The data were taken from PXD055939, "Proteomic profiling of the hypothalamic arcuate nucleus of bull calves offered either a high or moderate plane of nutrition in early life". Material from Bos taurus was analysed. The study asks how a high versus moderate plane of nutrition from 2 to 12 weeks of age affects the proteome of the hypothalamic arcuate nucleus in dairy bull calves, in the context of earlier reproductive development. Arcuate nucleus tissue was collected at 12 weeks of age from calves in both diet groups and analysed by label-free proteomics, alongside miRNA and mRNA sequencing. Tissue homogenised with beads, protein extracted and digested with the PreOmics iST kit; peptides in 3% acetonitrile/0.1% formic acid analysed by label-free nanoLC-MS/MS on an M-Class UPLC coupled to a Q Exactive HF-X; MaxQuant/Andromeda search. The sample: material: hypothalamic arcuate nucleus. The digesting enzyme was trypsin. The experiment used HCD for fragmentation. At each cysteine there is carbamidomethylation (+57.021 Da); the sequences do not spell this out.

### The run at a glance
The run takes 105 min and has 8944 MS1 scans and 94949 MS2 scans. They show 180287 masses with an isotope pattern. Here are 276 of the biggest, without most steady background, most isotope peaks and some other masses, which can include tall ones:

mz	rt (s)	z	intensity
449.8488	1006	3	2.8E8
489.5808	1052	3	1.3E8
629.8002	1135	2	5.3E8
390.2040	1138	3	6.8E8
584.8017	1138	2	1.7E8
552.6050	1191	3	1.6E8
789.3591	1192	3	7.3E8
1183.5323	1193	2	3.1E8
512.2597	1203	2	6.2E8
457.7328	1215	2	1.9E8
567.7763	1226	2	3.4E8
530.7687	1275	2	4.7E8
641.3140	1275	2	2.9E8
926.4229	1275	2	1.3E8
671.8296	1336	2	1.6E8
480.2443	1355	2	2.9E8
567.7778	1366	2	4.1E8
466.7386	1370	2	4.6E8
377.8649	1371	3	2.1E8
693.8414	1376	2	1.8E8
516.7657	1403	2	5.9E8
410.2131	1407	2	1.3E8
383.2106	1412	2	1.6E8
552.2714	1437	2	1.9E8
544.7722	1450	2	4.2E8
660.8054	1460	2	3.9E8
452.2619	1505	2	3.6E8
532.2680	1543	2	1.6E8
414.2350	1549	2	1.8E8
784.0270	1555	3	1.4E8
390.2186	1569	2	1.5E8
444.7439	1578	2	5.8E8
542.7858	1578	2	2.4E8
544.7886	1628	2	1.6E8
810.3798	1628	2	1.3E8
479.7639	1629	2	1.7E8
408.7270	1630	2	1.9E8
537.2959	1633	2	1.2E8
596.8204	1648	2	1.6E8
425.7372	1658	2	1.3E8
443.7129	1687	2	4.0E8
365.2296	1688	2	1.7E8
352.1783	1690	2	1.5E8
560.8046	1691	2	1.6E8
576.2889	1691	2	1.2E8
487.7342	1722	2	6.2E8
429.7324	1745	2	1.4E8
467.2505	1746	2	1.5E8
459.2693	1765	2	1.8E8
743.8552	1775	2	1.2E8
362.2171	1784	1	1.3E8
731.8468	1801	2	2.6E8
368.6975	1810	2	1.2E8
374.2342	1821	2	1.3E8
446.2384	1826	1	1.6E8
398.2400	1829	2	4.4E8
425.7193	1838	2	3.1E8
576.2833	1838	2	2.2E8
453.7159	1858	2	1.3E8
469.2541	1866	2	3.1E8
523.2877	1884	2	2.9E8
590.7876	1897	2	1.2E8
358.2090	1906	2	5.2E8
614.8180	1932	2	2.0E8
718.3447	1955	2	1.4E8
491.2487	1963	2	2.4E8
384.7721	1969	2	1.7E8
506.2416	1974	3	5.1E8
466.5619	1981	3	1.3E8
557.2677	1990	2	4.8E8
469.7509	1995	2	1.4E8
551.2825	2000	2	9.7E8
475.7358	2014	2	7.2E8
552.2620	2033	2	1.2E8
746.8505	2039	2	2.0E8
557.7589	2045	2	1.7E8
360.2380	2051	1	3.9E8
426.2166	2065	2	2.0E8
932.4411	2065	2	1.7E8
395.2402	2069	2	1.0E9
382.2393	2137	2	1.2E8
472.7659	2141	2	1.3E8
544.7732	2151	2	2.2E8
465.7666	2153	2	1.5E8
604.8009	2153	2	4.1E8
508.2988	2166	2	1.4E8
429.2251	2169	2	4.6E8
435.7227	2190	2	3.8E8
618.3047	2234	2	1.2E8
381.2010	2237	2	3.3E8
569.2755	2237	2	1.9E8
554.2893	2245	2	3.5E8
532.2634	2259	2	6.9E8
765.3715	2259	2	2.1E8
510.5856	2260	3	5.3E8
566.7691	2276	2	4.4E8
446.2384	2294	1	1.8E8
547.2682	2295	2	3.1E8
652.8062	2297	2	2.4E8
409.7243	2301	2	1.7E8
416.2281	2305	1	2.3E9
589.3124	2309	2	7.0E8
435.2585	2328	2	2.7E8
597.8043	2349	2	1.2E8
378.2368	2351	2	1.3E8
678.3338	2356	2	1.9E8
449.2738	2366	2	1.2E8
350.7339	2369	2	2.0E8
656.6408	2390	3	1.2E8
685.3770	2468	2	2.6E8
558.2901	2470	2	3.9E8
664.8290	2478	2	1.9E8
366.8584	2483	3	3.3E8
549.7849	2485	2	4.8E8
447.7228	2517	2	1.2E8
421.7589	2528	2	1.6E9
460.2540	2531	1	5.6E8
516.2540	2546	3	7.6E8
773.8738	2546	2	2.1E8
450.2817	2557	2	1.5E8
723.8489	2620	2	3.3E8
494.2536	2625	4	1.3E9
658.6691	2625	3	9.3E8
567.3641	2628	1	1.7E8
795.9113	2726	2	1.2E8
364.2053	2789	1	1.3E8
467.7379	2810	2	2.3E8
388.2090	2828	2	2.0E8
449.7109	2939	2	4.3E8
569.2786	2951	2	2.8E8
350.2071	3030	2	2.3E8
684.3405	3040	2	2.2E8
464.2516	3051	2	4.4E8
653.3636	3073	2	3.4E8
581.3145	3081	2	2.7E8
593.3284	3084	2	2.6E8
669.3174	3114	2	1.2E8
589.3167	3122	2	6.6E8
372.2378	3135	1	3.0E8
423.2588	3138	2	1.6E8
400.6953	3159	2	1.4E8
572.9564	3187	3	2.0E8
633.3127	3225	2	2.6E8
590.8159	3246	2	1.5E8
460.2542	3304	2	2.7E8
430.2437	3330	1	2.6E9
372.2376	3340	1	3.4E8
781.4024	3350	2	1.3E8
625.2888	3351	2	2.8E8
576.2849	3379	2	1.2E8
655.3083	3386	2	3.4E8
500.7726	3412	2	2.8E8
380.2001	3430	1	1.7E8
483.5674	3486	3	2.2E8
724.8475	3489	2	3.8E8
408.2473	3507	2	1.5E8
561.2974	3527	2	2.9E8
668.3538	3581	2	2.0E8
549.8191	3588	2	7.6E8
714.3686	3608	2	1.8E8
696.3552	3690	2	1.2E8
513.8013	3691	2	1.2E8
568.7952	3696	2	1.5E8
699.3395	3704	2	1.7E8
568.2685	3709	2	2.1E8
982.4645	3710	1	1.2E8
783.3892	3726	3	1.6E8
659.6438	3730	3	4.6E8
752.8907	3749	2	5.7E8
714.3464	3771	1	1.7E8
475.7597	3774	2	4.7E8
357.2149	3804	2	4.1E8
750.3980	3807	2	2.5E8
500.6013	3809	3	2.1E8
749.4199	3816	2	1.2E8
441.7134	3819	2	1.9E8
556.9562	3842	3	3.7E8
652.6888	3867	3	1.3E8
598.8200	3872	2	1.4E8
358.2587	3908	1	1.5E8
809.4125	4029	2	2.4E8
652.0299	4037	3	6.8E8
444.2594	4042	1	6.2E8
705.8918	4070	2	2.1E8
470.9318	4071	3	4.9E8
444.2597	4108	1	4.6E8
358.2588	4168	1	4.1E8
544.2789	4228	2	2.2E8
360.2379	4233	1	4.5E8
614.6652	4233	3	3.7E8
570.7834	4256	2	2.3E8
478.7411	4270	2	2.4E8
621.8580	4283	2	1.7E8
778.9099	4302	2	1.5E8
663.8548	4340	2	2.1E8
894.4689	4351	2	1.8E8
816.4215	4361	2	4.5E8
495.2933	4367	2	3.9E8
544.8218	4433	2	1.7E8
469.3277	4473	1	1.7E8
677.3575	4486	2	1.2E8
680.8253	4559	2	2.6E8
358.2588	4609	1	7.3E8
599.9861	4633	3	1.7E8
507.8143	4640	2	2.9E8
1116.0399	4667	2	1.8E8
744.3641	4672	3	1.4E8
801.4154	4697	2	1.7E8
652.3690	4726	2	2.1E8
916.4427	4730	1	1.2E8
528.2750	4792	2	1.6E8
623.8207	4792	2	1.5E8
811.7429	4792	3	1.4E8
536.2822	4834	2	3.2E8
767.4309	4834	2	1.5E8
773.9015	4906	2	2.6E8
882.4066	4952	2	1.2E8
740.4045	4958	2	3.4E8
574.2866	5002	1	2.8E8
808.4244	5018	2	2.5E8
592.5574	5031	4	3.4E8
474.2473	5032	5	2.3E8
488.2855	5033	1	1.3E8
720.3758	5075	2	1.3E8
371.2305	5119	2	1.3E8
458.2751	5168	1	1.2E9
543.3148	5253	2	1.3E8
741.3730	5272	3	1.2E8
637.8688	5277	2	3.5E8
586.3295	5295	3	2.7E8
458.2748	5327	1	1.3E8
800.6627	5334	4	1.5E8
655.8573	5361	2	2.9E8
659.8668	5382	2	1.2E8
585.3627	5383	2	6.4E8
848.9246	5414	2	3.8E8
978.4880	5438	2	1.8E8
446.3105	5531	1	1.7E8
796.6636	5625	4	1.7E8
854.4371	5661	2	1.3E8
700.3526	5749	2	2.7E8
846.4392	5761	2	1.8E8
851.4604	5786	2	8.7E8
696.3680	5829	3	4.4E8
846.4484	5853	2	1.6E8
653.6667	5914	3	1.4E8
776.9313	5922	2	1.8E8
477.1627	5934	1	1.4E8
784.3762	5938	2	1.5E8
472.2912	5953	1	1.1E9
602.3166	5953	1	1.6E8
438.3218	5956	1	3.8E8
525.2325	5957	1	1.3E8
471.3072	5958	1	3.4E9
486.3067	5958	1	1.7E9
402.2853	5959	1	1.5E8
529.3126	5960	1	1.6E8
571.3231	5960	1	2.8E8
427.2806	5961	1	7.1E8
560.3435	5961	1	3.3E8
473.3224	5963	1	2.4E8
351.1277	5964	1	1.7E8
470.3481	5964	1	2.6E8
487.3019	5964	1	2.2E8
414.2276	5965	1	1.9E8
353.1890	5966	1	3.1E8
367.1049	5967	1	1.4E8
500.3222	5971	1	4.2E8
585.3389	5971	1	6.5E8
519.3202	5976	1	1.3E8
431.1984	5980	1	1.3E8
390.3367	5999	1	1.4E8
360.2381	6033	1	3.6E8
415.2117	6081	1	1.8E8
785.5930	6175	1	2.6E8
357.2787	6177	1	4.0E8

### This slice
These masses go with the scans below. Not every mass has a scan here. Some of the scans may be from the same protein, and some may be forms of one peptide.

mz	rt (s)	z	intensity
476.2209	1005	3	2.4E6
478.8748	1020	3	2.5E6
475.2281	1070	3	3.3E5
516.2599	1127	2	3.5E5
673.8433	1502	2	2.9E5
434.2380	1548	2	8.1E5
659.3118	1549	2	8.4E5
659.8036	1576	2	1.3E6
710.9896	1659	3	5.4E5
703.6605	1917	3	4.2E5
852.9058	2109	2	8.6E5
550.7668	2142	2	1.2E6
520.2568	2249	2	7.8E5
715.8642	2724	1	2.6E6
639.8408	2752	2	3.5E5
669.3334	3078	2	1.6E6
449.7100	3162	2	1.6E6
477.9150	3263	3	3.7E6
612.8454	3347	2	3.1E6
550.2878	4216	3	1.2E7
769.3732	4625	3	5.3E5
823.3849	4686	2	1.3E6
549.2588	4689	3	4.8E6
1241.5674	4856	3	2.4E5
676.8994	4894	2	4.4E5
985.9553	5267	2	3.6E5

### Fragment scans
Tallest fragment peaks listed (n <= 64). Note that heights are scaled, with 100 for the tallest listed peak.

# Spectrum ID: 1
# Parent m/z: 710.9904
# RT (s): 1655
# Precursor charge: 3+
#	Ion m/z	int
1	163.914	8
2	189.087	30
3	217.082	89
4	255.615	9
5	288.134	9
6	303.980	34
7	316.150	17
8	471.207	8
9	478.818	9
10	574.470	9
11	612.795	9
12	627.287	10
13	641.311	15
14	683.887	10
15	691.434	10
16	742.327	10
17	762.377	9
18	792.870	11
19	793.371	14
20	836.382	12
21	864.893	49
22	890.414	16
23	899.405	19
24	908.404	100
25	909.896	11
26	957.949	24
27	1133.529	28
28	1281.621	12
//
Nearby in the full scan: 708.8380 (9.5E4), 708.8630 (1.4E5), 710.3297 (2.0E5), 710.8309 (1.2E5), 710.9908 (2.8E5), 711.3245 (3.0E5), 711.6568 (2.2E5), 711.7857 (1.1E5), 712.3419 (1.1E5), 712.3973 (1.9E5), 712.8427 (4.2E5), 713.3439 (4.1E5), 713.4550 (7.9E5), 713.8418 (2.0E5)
Fragment ions: 908.404: y20++, 217.082: b2, 864.893: y19++, 189.087: a2, 957.949: y21++, 899.405: y20-H2O++, 316.150: b3, 641.311: y14++, 793.371: y17++ 13C, 836.382: y18++, 1281.621: y14, 792.870: y17++, 612.795: y13++
Assignment: SEVSGSTSDGSGGSGVGTGDRFK
Probability correct: 0.90

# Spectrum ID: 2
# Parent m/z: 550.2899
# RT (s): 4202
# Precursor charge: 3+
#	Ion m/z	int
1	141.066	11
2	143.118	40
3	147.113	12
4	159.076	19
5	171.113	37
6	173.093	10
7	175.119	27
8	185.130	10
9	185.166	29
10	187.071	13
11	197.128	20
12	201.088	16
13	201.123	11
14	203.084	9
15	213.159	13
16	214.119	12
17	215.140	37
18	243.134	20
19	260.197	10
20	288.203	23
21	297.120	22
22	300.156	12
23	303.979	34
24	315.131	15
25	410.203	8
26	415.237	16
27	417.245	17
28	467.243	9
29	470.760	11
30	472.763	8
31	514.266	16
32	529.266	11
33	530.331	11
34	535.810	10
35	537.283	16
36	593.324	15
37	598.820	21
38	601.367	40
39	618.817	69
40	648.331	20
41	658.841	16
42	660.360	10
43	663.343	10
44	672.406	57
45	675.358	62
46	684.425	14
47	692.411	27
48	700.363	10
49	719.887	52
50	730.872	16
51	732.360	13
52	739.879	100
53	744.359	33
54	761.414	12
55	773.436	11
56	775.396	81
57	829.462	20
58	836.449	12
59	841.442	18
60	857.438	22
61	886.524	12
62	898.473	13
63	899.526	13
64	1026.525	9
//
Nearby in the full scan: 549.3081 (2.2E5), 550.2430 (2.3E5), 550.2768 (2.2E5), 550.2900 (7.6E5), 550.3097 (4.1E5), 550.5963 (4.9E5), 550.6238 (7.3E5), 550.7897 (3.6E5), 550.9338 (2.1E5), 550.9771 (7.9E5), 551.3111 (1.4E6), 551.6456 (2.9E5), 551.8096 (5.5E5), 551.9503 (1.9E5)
Fragment ions: 739.879: y11++, 775.396: y12++, 618.817: y9++, 675.358: y10++, 143.118: a2, 171.113: b2, 175.119: y1, 288.203: y2, 417.245: y3, 730.872: y11-H2O++, 537.283: y8++, 300.156: b3, 472.763: y7++
Assignment: VAEIYEEELRELR
Probability correct: 0.99

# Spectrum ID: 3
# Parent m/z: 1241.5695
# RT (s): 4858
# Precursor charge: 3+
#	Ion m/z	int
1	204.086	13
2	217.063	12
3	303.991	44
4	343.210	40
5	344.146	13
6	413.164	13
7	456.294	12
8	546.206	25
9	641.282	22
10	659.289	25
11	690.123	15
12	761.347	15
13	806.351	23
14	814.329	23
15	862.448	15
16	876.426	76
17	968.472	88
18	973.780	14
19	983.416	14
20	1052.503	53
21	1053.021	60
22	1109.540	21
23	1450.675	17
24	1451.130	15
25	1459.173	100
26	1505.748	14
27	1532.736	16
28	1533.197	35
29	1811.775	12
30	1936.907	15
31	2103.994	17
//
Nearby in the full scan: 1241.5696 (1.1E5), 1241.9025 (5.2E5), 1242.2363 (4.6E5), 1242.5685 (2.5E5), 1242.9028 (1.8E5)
Fragment ions: 1459.173: y29++, 968.472: y20++, 876.426: y18++, 1052.503: y22++, 343.210: y3, 546.206: b5, 659.289: b6, 806.351: b7, 641.282: b6-H2O, 1109.540: y23++, 1450.675: y29-NH3++, 1451.130: b29-NH3++, 862.448: y8, 344.146: LDD internal, 413.164: b4-H2O, 456.294: y4
Assignment: DSLDDLFPSEEEQNPAPSPGGGDVAAQHGGYEIPAR
Probability correct: 0.90

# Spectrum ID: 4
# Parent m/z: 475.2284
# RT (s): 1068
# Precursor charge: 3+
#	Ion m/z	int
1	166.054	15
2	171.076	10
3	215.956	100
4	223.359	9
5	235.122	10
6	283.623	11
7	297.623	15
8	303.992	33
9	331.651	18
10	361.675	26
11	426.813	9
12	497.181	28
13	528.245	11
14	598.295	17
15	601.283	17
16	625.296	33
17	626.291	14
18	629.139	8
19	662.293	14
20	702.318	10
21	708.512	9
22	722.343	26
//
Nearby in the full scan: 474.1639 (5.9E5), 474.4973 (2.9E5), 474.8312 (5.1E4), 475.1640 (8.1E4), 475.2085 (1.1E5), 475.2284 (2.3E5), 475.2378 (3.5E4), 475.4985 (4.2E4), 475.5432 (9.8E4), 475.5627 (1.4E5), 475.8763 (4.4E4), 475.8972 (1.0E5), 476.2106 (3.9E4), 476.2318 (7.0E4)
Fragment ions: 625.296: y5, 722.343: y6, 361.675: y6++, 601.283: b5, 528.245: y4, 235.122: b4-NH3++, 702.318: b6
Assignment: KLDEDTPPHEDK
Probability correct: 0.90

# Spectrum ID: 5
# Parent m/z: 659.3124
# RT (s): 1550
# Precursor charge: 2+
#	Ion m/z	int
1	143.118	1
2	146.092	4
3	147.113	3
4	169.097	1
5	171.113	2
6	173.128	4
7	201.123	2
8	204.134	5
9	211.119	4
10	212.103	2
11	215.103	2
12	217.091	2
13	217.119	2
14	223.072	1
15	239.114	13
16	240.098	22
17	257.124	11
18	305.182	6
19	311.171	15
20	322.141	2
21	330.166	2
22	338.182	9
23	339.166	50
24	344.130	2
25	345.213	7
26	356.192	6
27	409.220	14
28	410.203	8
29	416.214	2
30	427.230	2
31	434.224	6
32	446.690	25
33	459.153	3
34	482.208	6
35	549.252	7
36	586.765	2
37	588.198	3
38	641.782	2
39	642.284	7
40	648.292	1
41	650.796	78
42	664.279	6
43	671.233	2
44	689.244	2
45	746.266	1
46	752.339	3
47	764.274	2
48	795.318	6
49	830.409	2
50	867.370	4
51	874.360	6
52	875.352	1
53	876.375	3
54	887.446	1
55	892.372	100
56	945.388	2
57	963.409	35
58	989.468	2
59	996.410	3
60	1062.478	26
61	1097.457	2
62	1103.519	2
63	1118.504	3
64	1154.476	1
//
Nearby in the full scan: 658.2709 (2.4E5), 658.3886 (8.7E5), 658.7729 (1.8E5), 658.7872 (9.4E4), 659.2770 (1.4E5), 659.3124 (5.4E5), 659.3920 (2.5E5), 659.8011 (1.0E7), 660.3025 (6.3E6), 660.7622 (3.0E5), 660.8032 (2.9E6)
Fragment ions: 650.796: prec-NH3++, 345.213: y3, 147.113: y1, 1103.519: y10, 215.103: b2, 1154.476: b11-NH3, 887.446: y8
Assignment: VDSEEENGIPTK
Probability correct: 0.90
Probable co-eluting peptide: QQVAPMDDETGK (2+), giving 204.134: y2, 257.124: b2, 305.182: y3, 356.192: b3, 427.230: b4, 434.224: y4, 549.252: y5, 664.279: y6, 795.318: y7, 892.372: y8, 963.409: y9, 1062.478: y10

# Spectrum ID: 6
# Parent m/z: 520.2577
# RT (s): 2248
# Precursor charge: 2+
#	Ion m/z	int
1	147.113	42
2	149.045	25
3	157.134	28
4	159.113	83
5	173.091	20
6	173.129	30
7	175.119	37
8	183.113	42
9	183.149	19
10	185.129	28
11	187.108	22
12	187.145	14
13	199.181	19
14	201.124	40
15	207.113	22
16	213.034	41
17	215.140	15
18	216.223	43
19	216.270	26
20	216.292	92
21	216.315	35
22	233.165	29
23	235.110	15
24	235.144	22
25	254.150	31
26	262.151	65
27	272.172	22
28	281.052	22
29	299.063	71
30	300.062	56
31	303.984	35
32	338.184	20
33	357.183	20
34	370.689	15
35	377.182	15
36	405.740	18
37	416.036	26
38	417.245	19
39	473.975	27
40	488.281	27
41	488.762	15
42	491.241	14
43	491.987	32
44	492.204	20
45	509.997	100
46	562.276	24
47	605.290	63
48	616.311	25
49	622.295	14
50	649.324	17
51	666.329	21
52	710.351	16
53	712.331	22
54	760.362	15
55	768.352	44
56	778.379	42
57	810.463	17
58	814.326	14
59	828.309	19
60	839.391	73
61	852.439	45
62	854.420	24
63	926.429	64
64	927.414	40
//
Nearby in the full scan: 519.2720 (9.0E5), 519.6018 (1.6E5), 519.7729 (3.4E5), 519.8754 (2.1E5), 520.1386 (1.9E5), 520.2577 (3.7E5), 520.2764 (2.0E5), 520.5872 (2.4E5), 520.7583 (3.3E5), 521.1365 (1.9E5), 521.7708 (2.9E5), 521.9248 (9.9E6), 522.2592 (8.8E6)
Fragment ions: 839.391: y7, 262.151: y2, 926.429: y8, 605.290: y5, 768.352: y6, 183.113: b2-H2O, 201.124: b2, 175.119: y1, 254.150: b3-H2O, 173.129: a2, 492.204: y4, 760.362: b7-H2O, 377.182: y3
Assignment: LSAYLDDSR
Probability correct: 0.99

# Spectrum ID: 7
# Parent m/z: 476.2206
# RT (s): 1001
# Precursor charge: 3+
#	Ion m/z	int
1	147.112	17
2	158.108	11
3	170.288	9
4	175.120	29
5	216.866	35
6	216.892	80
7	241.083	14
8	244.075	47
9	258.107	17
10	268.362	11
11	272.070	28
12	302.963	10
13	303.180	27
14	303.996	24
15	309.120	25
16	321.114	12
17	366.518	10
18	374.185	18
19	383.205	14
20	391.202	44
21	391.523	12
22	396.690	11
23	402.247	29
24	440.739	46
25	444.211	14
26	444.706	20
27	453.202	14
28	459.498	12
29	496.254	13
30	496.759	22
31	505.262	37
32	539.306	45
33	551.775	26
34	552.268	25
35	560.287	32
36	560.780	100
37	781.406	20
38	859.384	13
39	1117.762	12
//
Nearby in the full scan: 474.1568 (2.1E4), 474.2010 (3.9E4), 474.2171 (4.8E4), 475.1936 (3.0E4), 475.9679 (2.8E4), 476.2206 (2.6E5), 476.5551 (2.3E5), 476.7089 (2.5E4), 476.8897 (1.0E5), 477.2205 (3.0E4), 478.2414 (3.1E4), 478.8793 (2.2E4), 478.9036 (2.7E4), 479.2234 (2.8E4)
Fragment ions: 560.780: y9-NH3++, 440.739: y7++, 539.306: y4, 391.202: y6++, 505.262: y8++, 560.287: y9-H2O++, 402.247: y3, 175.120: y1, 272.070: b2-H2O, 303.180: y2, 781.406: y6, 258.107: QE internal, 496.254: y8-H2O++
Assignment: ECQEVNQHVQR
Probability correct: 0.99

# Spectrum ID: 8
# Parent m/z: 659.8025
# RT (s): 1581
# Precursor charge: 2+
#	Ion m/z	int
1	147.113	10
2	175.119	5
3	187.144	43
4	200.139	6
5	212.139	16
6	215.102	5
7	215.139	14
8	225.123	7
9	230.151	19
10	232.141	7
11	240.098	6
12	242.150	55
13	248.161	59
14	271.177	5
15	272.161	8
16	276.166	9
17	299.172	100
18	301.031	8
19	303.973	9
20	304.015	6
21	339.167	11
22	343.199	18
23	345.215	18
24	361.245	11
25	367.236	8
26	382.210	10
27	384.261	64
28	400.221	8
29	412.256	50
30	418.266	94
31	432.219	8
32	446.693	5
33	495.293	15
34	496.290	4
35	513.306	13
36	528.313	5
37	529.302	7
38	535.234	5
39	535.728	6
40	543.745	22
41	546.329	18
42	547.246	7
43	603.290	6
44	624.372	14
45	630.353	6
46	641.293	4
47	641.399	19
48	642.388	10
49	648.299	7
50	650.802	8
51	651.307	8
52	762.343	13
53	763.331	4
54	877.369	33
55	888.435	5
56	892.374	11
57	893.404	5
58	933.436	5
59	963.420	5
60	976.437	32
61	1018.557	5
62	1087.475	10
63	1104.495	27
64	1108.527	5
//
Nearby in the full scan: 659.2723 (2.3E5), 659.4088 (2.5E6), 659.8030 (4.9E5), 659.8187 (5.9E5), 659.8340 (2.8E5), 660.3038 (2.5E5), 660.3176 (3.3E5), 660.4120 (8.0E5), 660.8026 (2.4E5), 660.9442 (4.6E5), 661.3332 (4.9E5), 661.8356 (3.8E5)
Compared with scan 5, the neutral mass is about 0.98 Da heavier. The peaks in common include that scan's b2, y1 and y3. Moved by the same mass: scan 5's y8 to 888.435, y10 to 1104.495.
Fragment ions: 248.161: y2, 1104.495: y10, 543.745: y10-H2O++, 230.151: y2-H2O, 345.215: y3, 1087.475: y10-NH3, 147.113: y1, 651.307: prec-H2O++ 13C, 650.802: prec-H2O++, 630.353: y6, 215.102: b2, 888.435: y8
Assignment: VDSEEEN[Deamidated]GIPTK
Probability correct: 0.95

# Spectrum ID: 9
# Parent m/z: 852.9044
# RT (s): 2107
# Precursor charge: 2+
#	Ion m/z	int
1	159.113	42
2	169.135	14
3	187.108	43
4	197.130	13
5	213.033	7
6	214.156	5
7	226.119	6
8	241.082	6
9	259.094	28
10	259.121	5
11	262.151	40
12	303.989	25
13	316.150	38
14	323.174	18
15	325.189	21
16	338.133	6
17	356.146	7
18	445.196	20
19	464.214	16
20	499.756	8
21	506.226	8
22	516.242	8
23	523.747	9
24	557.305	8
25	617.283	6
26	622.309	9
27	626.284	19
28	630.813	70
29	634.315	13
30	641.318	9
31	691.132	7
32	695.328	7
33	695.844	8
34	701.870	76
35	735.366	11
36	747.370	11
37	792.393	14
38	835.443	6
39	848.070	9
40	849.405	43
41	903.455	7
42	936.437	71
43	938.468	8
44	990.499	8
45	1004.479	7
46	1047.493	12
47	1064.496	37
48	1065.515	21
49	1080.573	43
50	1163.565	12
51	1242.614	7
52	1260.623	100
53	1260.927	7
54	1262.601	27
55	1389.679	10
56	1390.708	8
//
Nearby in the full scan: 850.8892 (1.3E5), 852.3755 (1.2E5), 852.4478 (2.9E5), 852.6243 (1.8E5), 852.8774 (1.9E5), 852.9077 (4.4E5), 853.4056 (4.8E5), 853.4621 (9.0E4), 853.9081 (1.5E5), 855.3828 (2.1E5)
Fragment ions: 1260.623: y13, 936.437: y10, 630.813: y13++, 849.405: y9, 187.108: b2, 159.113: a2, 262.151: y2, 316.150: b3, 1064.496: y11, 259.094: EE internal, 325.189: PVQ internal, 445.196: b4, 464.214: y4, 792.393: y8, 169.135: PV-CO internal, 634.315: y6, 197.130: PV internal, 1163.565: y12, 735.366: y7, 523.747: y11-H2O++, 641.318: b6, 695.328: y14++, 1242.614: y13-H2O, 356.146: EEP internal, 338.133: EEP-H2O internal, 241.082: EE-H2O internal, 617.283: y6-NH3
Assignment: SVEEPVQSGGTGLSDSR
Probability correct: 0.99

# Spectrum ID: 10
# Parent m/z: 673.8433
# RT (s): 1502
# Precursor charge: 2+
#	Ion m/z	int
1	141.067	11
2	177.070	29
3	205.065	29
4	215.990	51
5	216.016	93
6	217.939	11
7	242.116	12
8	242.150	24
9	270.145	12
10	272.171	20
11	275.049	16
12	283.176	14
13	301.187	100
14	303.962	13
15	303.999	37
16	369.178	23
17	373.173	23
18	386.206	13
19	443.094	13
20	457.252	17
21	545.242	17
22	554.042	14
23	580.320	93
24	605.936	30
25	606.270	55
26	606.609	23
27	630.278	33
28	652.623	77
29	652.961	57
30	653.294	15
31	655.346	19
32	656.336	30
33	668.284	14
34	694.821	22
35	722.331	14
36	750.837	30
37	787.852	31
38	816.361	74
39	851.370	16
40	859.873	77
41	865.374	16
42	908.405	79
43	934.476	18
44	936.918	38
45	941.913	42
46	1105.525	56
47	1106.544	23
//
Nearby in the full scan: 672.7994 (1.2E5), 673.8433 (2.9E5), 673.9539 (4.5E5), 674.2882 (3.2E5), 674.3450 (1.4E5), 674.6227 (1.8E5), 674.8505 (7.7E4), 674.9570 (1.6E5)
Fragment ions: 580.320: y5, 242.150: b2, 272.171: y2, 934.476: y8
Assignment: LQGGGPQEPPNPR
Probability correct: 0.90

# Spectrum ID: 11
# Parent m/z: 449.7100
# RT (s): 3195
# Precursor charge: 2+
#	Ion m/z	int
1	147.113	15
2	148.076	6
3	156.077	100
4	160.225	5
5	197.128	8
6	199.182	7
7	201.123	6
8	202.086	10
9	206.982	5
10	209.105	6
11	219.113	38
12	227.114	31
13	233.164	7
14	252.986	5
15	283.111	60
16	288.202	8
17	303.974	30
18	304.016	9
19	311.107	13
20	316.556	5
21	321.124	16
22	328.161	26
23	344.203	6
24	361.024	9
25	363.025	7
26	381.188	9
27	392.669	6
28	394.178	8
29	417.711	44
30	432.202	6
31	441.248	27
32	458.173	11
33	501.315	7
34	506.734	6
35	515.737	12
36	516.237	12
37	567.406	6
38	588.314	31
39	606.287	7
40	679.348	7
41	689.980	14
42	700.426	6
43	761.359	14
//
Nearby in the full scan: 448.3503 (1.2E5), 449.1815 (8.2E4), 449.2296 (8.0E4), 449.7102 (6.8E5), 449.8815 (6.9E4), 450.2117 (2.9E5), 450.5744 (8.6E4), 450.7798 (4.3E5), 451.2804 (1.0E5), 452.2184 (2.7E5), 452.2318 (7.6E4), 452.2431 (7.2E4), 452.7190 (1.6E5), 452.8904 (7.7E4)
Fragment ions: none made
Assignment: no reliable match

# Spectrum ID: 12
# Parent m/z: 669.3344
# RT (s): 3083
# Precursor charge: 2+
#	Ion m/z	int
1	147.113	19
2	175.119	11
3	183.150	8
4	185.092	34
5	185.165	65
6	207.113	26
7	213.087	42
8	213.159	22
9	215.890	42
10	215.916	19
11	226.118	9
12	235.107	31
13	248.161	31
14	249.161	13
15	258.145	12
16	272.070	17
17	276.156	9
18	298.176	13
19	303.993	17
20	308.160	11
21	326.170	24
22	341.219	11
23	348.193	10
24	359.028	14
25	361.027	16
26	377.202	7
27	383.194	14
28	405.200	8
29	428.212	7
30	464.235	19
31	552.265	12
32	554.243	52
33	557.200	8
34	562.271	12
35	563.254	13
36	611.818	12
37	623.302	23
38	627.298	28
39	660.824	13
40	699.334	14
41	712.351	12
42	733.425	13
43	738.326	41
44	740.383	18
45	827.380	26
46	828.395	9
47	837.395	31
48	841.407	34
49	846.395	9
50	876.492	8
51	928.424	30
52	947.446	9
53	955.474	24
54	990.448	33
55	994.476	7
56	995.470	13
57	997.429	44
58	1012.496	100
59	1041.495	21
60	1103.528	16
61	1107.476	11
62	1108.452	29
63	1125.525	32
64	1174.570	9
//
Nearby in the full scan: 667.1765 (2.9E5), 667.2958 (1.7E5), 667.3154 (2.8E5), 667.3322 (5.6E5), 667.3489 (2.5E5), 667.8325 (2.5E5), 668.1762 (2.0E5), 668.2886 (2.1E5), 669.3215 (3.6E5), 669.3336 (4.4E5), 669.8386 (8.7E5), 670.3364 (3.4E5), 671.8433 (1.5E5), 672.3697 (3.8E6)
Fragment ions: 1012.496: y9, 213.087: b2, 185.092: a2, 248.161: y2, 627.298: y5, 955.474: y8, 326.170: b3, 464.235: y4, 147.113: y1, 740.383: y6, 383.194: b4, 660.824: prec-NH3++, 995.470: y9-NH3, 298.176: a3, 611.818: y11++, 308.160: b3-H2O, 994.476: y9-H2O, 377.202: y3
Assignment: DPLGNTIYSETK
Probability correct: 0.99
Probable co-eluting peptide: YALYDATYETK (2+), giving 235.107: b2, 348.193: b3, 712.351: y6, 827.380: y7, 1103.528: y9, 1174.570: y10

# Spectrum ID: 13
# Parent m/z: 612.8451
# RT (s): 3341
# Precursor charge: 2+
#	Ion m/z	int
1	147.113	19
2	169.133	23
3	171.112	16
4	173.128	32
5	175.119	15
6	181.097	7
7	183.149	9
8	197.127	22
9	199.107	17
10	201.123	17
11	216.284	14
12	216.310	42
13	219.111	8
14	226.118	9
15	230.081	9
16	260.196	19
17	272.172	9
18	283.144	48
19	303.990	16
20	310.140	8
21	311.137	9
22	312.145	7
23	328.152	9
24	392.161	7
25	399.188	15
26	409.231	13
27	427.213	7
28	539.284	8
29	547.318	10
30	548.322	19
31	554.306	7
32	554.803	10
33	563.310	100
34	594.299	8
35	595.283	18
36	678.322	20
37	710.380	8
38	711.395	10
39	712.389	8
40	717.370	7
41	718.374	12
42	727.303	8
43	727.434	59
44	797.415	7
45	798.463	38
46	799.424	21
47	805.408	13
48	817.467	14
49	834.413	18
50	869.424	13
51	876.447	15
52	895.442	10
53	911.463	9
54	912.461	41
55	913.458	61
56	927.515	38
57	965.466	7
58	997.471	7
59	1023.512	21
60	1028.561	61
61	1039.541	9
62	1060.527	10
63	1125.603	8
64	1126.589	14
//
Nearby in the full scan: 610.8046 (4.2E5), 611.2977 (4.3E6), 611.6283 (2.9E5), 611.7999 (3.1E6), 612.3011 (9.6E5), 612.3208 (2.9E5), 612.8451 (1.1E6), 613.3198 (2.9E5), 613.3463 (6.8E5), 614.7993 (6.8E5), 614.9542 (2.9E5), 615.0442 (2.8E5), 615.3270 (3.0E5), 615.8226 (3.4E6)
Fragment ions: 563.310: y10++, 1028.561: y9, 727.434: y6, 927.515: y8, 798.463: y7, 169.133: a2, 197.127: b2, 147.113: y1, 260.196: y2, 399.188: PTEA internal, 554.803: y10-NH3++, 328.152: PTE internal, 1125.603: y10, 310.140: PTE-H2O internal, 427.213: b4, 554.306: y10-H2O++
Assignment: VPTEAPQLELK
Probability correct: 0.99

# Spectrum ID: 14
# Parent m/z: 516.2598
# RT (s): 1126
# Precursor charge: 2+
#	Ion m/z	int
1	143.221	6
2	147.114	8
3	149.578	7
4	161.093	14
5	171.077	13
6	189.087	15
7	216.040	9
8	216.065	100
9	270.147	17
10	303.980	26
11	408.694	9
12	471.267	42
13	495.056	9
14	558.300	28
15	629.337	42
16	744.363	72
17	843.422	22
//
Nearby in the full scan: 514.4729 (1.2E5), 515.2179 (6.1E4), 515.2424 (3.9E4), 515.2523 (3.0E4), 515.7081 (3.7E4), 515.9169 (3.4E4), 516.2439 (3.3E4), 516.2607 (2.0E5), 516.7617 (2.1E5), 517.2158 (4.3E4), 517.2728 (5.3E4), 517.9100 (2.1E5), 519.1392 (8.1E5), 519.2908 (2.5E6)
Fragment ions: 744.363: y8, 629.337: y7, 471.267: y5, 558.300: y6, 270.147: b3-H2O, 189.087: b2, 161.093: a2, 171.077: b2-H2O
Assignment: STVDASPAAGR
Probability correct: 0.99

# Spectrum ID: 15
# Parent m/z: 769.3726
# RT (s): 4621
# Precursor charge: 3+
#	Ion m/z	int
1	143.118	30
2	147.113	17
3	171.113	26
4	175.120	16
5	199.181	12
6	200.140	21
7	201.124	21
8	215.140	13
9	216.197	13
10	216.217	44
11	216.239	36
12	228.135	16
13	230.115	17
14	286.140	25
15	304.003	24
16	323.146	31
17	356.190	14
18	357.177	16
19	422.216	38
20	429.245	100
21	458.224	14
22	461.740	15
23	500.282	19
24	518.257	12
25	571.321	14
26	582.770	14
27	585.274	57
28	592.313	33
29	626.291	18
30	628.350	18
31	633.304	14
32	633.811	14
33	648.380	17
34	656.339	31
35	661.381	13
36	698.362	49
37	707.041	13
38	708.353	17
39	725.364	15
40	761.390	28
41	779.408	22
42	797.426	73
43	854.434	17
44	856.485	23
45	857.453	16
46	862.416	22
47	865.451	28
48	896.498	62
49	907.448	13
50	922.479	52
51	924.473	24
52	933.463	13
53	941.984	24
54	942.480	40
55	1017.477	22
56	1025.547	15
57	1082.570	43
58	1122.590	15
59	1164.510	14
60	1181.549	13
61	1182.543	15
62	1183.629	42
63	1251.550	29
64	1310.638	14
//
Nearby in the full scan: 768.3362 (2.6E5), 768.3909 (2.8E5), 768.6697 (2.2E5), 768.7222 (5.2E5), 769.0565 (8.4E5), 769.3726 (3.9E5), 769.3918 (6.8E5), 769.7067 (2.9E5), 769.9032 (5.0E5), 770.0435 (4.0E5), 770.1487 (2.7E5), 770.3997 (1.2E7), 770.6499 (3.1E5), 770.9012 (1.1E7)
Fragment ions: 429.245: y4, 942.480: b9, 143.118: a2, 1251.550: y11, 171.113: b2, 924.473: b9-H2O, 1017.477: y9, 500.282: y5, 628.350: y6, 147.113: y1, 857.453: y8, 356.190: INQ internal, 582.770: y10++, 1164.510: y10
Assignment: AVTDSINQLISM[Oxidation]CTQQAPGQK
Probability correct: 0.99
Probable co-eluting peptide: GAHGIIVVYDVTDQESFNNVK (3+), giving 323.146: b4, 648.380: b7, 1025.547: b10, 1181.549: y10

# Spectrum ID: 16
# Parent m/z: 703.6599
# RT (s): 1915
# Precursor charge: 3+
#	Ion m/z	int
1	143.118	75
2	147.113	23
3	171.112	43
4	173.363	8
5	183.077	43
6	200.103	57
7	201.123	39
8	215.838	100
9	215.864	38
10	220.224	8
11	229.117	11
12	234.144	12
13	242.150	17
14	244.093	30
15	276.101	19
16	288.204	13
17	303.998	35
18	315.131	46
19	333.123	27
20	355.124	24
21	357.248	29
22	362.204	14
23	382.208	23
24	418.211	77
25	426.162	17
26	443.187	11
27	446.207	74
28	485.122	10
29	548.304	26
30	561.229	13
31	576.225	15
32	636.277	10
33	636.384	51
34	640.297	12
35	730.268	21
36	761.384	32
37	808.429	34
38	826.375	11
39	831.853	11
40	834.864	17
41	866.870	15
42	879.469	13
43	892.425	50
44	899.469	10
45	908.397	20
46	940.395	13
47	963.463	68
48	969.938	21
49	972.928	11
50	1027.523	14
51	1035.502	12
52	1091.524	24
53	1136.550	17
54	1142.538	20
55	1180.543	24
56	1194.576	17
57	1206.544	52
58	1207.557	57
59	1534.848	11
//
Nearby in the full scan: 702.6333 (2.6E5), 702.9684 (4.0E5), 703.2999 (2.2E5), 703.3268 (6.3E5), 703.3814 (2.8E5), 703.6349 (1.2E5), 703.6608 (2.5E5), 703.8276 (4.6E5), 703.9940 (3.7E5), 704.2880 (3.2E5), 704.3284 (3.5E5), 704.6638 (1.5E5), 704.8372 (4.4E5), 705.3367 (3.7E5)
Fragment ions: 143.118: a2, 636.384: y6, 171.112: b2, 808.429: y8, 147.113: y1, 969.938: y20++, 1136.550: y11, 242.150: b3, 879.469: y9, 972.928: b21-H2O++, 826.375: y17++
Assignment: AVADTGSEGQGPCAGDPAALHK
Probability correct: 0.90

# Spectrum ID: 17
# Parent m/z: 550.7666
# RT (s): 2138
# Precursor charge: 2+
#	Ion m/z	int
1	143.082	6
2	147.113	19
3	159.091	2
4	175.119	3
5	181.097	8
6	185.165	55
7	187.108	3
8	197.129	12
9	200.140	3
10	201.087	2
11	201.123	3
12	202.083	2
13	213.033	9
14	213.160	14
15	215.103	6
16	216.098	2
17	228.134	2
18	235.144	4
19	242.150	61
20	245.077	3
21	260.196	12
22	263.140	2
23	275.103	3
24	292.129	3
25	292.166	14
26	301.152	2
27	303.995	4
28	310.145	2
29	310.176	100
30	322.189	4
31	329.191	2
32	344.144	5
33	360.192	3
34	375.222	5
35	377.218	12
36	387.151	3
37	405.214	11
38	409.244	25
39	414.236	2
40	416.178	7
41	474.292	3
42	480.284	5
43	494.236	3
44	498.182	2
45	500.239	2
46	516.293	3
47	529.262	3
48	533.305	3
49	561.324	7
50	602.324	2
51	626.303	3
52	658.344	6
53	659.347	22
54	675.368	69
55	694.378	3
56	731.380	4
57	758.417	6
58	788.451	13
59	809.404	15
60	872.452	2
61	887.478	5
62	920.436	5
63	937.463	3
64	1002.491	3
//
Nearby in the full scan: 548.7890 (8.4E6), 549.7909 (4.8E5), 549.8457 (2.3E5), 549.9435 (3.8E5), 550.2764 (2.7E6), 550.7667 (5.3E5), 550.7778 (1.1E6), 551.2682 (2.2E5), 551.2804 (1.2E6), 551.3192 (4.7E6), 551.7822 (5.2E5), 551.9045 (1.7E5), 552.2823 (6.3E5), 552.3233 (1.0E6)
Fragment ions: 310.176: y2, 147.113: y1, 809.404: y7, 292.166: y2-H2O, 920.436: y8-NH3, 292.129: b2, 387.151: DAEA internal, 694.378: y6, 937.463: y8, 275.103: b2-NH3
Assignment: YQDAEALYK
Probability correct: 0.99
Probable co-eluting peptide: VDEVGGEALGR (2+), giving 175.119: y1, 215.103: b2, 344.144: b3, 500.239: b5, 602.324: y6, 659.347: y7, 758.417: y8, 1002.491: y10

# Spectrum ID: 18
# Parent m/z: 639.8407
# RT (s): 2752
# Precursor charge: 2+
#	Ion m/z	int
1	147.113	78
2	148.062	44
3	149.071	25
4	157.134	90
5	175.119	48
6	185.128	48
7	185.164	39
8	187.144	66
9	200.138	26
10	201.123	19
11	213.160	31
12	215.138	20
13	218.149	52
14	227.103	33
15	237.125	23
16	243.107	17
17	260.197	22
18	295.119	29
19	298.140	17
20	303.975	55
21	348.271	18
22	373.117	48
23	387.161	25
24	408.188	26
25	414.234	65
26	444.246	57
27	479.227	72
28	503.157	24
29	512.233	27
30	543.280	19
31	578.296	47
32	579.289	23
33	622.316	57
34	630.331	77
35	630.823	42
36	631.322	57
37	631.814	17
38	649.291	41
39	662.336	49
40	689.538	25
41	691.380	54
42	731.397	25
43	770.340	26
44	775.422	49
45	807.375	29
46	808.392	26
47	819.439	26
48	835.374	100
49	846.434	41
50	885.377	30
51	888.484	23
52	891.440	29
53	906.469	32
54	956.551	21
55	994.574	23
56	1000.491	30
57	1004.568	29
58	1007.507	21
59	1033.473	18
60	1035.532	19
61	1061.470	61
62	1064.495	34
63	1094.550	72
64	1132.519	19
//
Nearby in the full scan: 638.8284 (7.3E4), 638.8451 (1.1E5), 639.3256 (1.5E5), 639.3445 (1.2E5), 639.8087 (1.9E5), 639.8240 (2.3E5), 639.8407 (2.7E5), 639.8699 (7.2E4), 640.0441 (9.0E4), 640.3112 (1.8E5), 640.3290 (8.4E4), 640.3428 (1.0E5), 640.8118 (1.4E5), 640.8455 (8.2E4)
Fragment ions: 157.134: a2, 147.113: y1, 479.227: y4, 1094.550: y10, 631.322: prec-NH3++, 691.380: y6, 185.128: b2, 578.296: y5, 906.469: y8, 408.188: y3, 819.439: y7
Assignment: ALSTSQLVACTK
Probability correct: 0.99

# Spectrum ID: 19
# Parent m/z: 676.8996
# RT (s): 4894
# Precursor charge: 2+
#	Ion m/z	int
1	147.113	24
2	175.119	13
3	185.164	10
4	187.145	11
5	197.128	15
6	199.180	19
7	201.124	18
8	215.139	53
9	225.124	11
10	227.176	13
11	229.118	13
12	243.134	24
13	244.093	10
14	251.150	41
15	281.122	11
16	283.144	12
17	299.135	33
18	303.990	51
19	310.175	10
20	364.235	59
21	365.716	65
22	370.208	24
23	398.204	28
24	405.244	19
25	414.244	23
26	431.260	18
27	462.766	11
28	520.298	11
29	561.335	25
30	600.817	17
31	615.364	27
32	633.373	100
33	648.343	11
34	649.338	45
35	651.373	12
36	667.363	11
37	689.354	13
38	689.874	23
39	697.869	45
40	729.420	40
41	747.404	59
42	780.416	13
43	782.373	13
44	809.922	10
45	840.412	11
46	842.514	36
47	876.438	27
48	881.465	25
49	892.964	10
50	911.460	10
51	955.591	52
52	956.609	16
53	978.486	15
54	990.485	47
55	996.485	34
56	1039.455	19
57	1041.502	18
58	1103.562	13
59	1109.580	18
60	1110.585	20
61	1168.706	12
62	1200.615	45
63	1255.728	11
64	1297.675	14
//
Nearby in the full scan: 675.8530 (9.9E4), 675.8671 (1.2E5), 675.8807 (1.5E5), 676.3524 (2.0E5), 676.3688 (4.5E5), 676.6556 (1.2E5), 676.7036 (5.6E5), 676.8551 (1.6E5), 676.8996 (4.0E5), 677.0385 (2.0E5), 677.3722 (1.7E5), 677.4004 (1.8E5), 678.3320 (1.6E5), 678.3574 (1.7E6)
Fragment ions: 955.591: y9, 729.420: y7, 842.514: y8, 299.135: b3, 398.204: b4, 147.113: y1, 370.208: a4, 431.260: y4, 1168.706: y11, 1255.728: y12, 281.122: b3-H2O
Assignment: PSNVLINALGQVK
Probability correct: 0.99

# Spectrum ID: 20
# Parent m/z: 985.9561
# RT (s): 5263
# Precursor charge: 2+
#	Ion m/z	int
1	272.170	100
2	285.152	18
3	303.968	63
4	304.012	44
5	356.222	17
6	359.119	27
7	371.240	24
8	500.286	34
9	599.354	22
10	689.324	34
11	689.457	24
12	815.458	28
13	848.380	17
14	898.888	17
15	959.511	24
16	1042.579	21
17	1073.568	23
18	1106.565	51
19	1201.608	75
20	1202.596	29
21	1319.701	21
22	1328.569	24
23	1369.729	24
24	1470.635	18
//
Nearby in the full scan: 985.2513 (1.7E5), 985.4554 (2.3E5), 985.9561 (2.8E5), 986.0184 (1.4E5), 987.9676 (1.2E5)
Fragment ions: 272.170: y2, 1106.565: y9, 500.286: y4, 359.119: b3, 959.511: y8, 371.240: y3, 599.354: y5, 1319.701: y11, 1042.579: y9-CH4SO, 1470.635: b12
Assignment: NDEYENVFNM[Oxidation]VVEVPR isolated at M+1
Probability correct: 0.99

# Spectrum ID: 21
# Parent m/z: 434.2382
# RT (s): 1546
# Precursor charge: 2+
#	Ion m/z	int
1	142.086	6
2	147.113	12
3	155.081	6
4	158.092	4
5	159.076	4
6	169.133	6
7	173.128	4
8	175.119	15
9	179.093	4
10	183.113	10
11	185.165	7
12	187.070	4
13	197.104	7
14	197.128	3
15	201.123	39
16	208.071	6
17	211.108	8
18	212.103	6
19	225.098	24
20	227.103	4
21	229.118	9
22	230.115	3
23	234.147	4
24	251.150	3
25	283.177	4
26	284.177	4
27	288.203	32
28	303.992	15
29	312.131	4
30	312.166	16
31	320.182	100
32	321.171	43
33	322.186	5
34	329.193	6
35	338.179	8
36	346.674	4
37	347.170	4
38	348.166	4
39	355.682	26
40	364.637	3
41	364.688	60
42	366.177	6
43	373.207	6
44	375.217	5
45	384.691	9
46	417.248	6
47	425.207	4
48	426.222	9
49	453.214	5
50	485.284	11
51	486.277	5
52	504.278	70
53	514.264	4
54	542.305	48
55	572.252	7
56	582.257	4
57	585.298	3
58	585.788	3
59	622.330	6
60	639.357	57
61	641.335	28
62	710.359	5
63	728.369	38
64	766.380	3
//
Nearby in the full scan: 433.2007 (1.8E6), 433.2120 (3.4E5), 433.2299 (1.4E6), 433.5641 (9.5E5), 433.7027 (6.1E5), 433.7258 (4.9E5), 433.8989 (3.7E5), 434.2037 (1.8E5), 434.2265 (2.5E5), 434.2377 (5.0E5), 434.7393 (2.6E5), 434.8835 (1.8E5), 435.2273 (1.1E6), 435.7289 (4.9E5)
Fragment ions: 320.182: y7++, 639.357: y7, 542.305: y6, 201.123: a2, 312.166: y3-NH3, 175.119: y1, 485.284: y5, 229.118: b2, 211.108: b2-H2O, 212.103: PGG internal, 329.193: y3, 622.330: y7-NH3, 158.092: y1-NH3
Assignment: EVPGGVGPR
Probability correct: 0.98

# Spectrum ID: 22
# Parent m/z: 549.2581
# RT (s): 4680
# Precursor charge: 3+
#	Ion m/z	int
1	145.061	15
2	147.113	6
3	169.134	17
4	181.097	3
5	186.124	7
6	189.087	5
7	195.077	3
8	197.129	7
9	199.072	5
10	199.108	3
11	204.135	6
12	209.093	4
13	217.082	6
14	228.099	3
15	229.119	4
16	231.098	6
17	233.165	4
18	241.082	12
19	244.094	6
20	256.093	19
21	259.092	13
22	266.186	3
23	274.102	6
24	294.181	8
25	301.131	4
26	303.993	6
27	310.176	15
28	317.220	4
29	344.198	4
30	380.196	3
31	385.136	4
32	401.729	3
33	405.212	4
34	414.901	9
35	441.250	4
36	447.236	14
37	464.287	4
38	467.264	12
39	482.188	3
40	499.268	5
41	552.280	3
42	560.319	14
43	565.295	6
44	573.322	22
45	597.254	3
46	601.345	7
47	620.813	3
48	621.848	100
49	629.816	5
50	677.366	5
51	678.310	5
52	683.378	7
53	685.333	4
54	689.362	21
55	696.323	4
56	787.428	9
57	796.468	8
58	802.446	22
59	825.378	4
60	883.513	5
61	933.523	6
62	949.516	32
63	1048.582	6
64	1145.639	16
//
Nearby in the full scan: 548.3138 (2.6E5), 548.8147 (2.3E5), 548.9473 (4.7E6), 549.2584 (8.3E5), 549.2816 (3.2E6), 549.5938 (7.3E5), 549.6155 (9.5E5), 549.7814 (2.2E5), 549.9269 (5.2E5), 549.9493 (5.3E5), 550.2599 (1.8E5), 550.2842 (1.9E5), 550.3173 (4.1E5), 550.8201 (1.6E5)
Fragment ions: 145.061: b2, 787.428: y6, 186.124: y2-H2O, 601.345: y5, 147.113: y1, 565.295: y9++, 204.135: y2, 499.268: y8-NH3++, 629.816: y10++, 464.287: y4, 685.333: y11-H2O++, 317.220: y3, 620.813: y10-H2O++
Assignment: GSNEEDQVWHFLGK
Probability correct: 0.90
Probable co-eluting peptide: GSEEPPVFLEIHYK (3+), giving 274.102: b3, 310.176: y2, 447.236: y3, 560.319: y4, 597.254: b6, 689.362: y5, 696.323: b7, 802.446: y6, 949.516: y7, 1048.582: y8, 1145.639: y9

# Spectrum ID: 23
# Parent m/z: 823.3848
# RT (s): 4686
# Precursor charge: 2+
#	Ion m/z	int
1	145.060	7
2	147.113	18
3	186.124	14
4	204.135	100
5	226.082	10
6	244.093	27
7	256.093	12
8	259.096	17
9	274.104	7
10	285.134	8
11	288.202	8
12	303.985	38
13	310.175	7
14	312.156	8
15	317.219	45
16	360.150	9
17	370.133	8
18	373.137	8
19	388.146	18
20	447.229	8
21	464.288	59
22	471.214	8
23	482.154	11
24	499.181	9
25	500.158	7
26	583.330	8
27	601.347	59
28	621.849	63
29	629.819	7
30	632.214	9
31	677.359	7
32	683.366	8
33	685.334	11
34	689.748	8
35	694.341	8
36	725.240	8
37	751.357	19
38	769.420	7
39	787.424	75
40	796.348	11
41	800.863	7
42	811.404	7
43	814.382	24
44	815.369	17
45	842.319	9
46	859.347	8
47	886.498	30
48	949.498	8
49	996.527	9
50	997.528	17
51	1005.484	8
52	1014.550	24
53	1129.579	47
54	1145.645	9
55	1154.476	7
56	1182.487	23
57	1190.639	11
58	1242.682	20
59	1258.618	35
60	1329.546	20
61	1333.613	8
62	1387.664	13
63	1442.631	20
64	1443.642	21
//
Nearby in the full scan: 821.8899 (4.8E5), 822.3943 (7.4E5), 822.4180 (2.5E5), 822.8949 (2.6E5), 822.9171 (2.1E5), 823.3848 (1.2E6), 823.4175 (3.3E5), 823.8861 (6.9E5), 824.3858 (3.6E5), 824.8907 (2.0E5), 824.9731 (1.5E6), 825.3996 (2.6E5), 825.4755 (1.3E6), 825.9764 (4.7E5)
The same neutral mass as scan 22, in a different charge state and at about the same time. The peaks in common include that scan's b2, y1, y2, y3, y4, y5, y6 and y10++.
Fragment ions: 204.135: y2, 787.424: y6, 601.347: y5, 464.288: y4, 1129.579: y9, 317.219: y3, 1258.618: y10, 886.498: y7, 244.093: NE internal, 1014.550: y8, 814.382: prec-H2O++, 1182.487: b10, 1443.642: b12 13C, 1442.631: b12, 1329.546: b11, 751.357: y12++, 147.113: y1, 388.146: b4, 997.528: y8-NH3, 186.124: y2-H2O, 1387.664: y11, 685.334: y11-H2O++, 226.082: NE-H2O internal, 632.214: b6, 360.150: a4, 499.181: b5-H2O, 842.319: b8-NH3, 859.347: b8, 373.137: NEE internal, 370.133: b4-H2O, 285.134: HF internal, 694.341: y11++, 471.214: WHF internal, 629.819: y10++, 500.158: b5-NH3, 145.060: b2
Assignment: GSNEEDQVWHFLGK
Probability correct: 0.99

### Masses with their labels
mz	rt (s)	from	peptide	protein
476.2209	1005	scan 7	ECQEVNQHVQR	bst-2A1
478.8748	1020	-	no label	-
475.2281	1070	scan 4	KLDEDTPPHEDK	KLC2
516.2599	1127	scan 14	STVDASPAAGR	CCT7
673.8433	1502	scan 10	LQGGGPQEPPNPR	KLC2
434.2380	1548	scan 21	EVPGGVGPR	KLC2
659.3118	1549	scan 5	VDSEEENGIPTK	PPA2
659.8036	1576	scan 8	VDSEEEN[Deamidated]GIPTK	PPA2
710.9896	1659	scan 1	SEVSGSTSDGSGGSGVGTGDRFK	EMC7
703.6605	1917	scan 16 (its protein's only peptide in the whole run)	AVADTGSEGQGPCAGDPAALHK	ZHX3 (rests on one peptide)
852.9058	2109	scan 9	SVEEPVQSGGTGLSDSR	KLC2
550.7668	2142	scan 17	YQDAEALYK	KLC2
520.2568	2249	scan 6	LSAYLDDSR	FOCAD
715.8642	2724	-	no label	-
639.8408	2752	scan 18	ALSTSQLVACTK	TLN1
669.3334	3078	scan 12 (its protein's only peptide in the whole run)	DPLGNTIYSETK	TMED3 (rests on one peptide)
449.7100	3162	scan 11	no label	-
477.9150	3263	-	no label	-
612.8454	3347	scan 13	VPTEAPQLELK	BROX
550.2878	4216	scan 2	VAEIYEEELRELR	DES
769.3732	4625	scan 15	AVTDSINQLISM[Oxidation]CTQQAPGQK	TLN1
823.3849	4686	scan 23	GSNEEDQVWHFLGK	PPA2
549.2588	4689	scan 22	GSNEEDQVWHFLGK	PPA2
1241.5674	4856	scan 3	DSLDDLFPSEEEQNPAPSPGGGDVAAQHGGYEIPAR	KLC2
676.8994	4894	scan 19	PSNVLINALGQVK	MAP2K6
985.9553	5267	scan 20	NDEYENVFNM[Oxidation]VVEVPR isolated at M+1	PPA2

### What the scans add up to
- Scans 3, 4, 9, 10, 17 and 21: 6 peptides of Kinesin light chain (KLC2, Q08DH4). These scans cover residues 145-156, 162-197, 382-390, 510-518, 564-576 and 589-605 of its 622 residues.
- Scans 5, 8, 20, 22 and 23: 3 peptides of inorganic diphosphatase (PPA2, A0A3Q1LXA8). These scans cover residues 78-89, 93-108 and 329-342 of its 342 residues.
- Scans 15 and 18: 2 peptides of Talin 1 (TLN1, A0AAA9RW41). These scans cover residues 727-738 and 1358-1378 of its 2558 residues.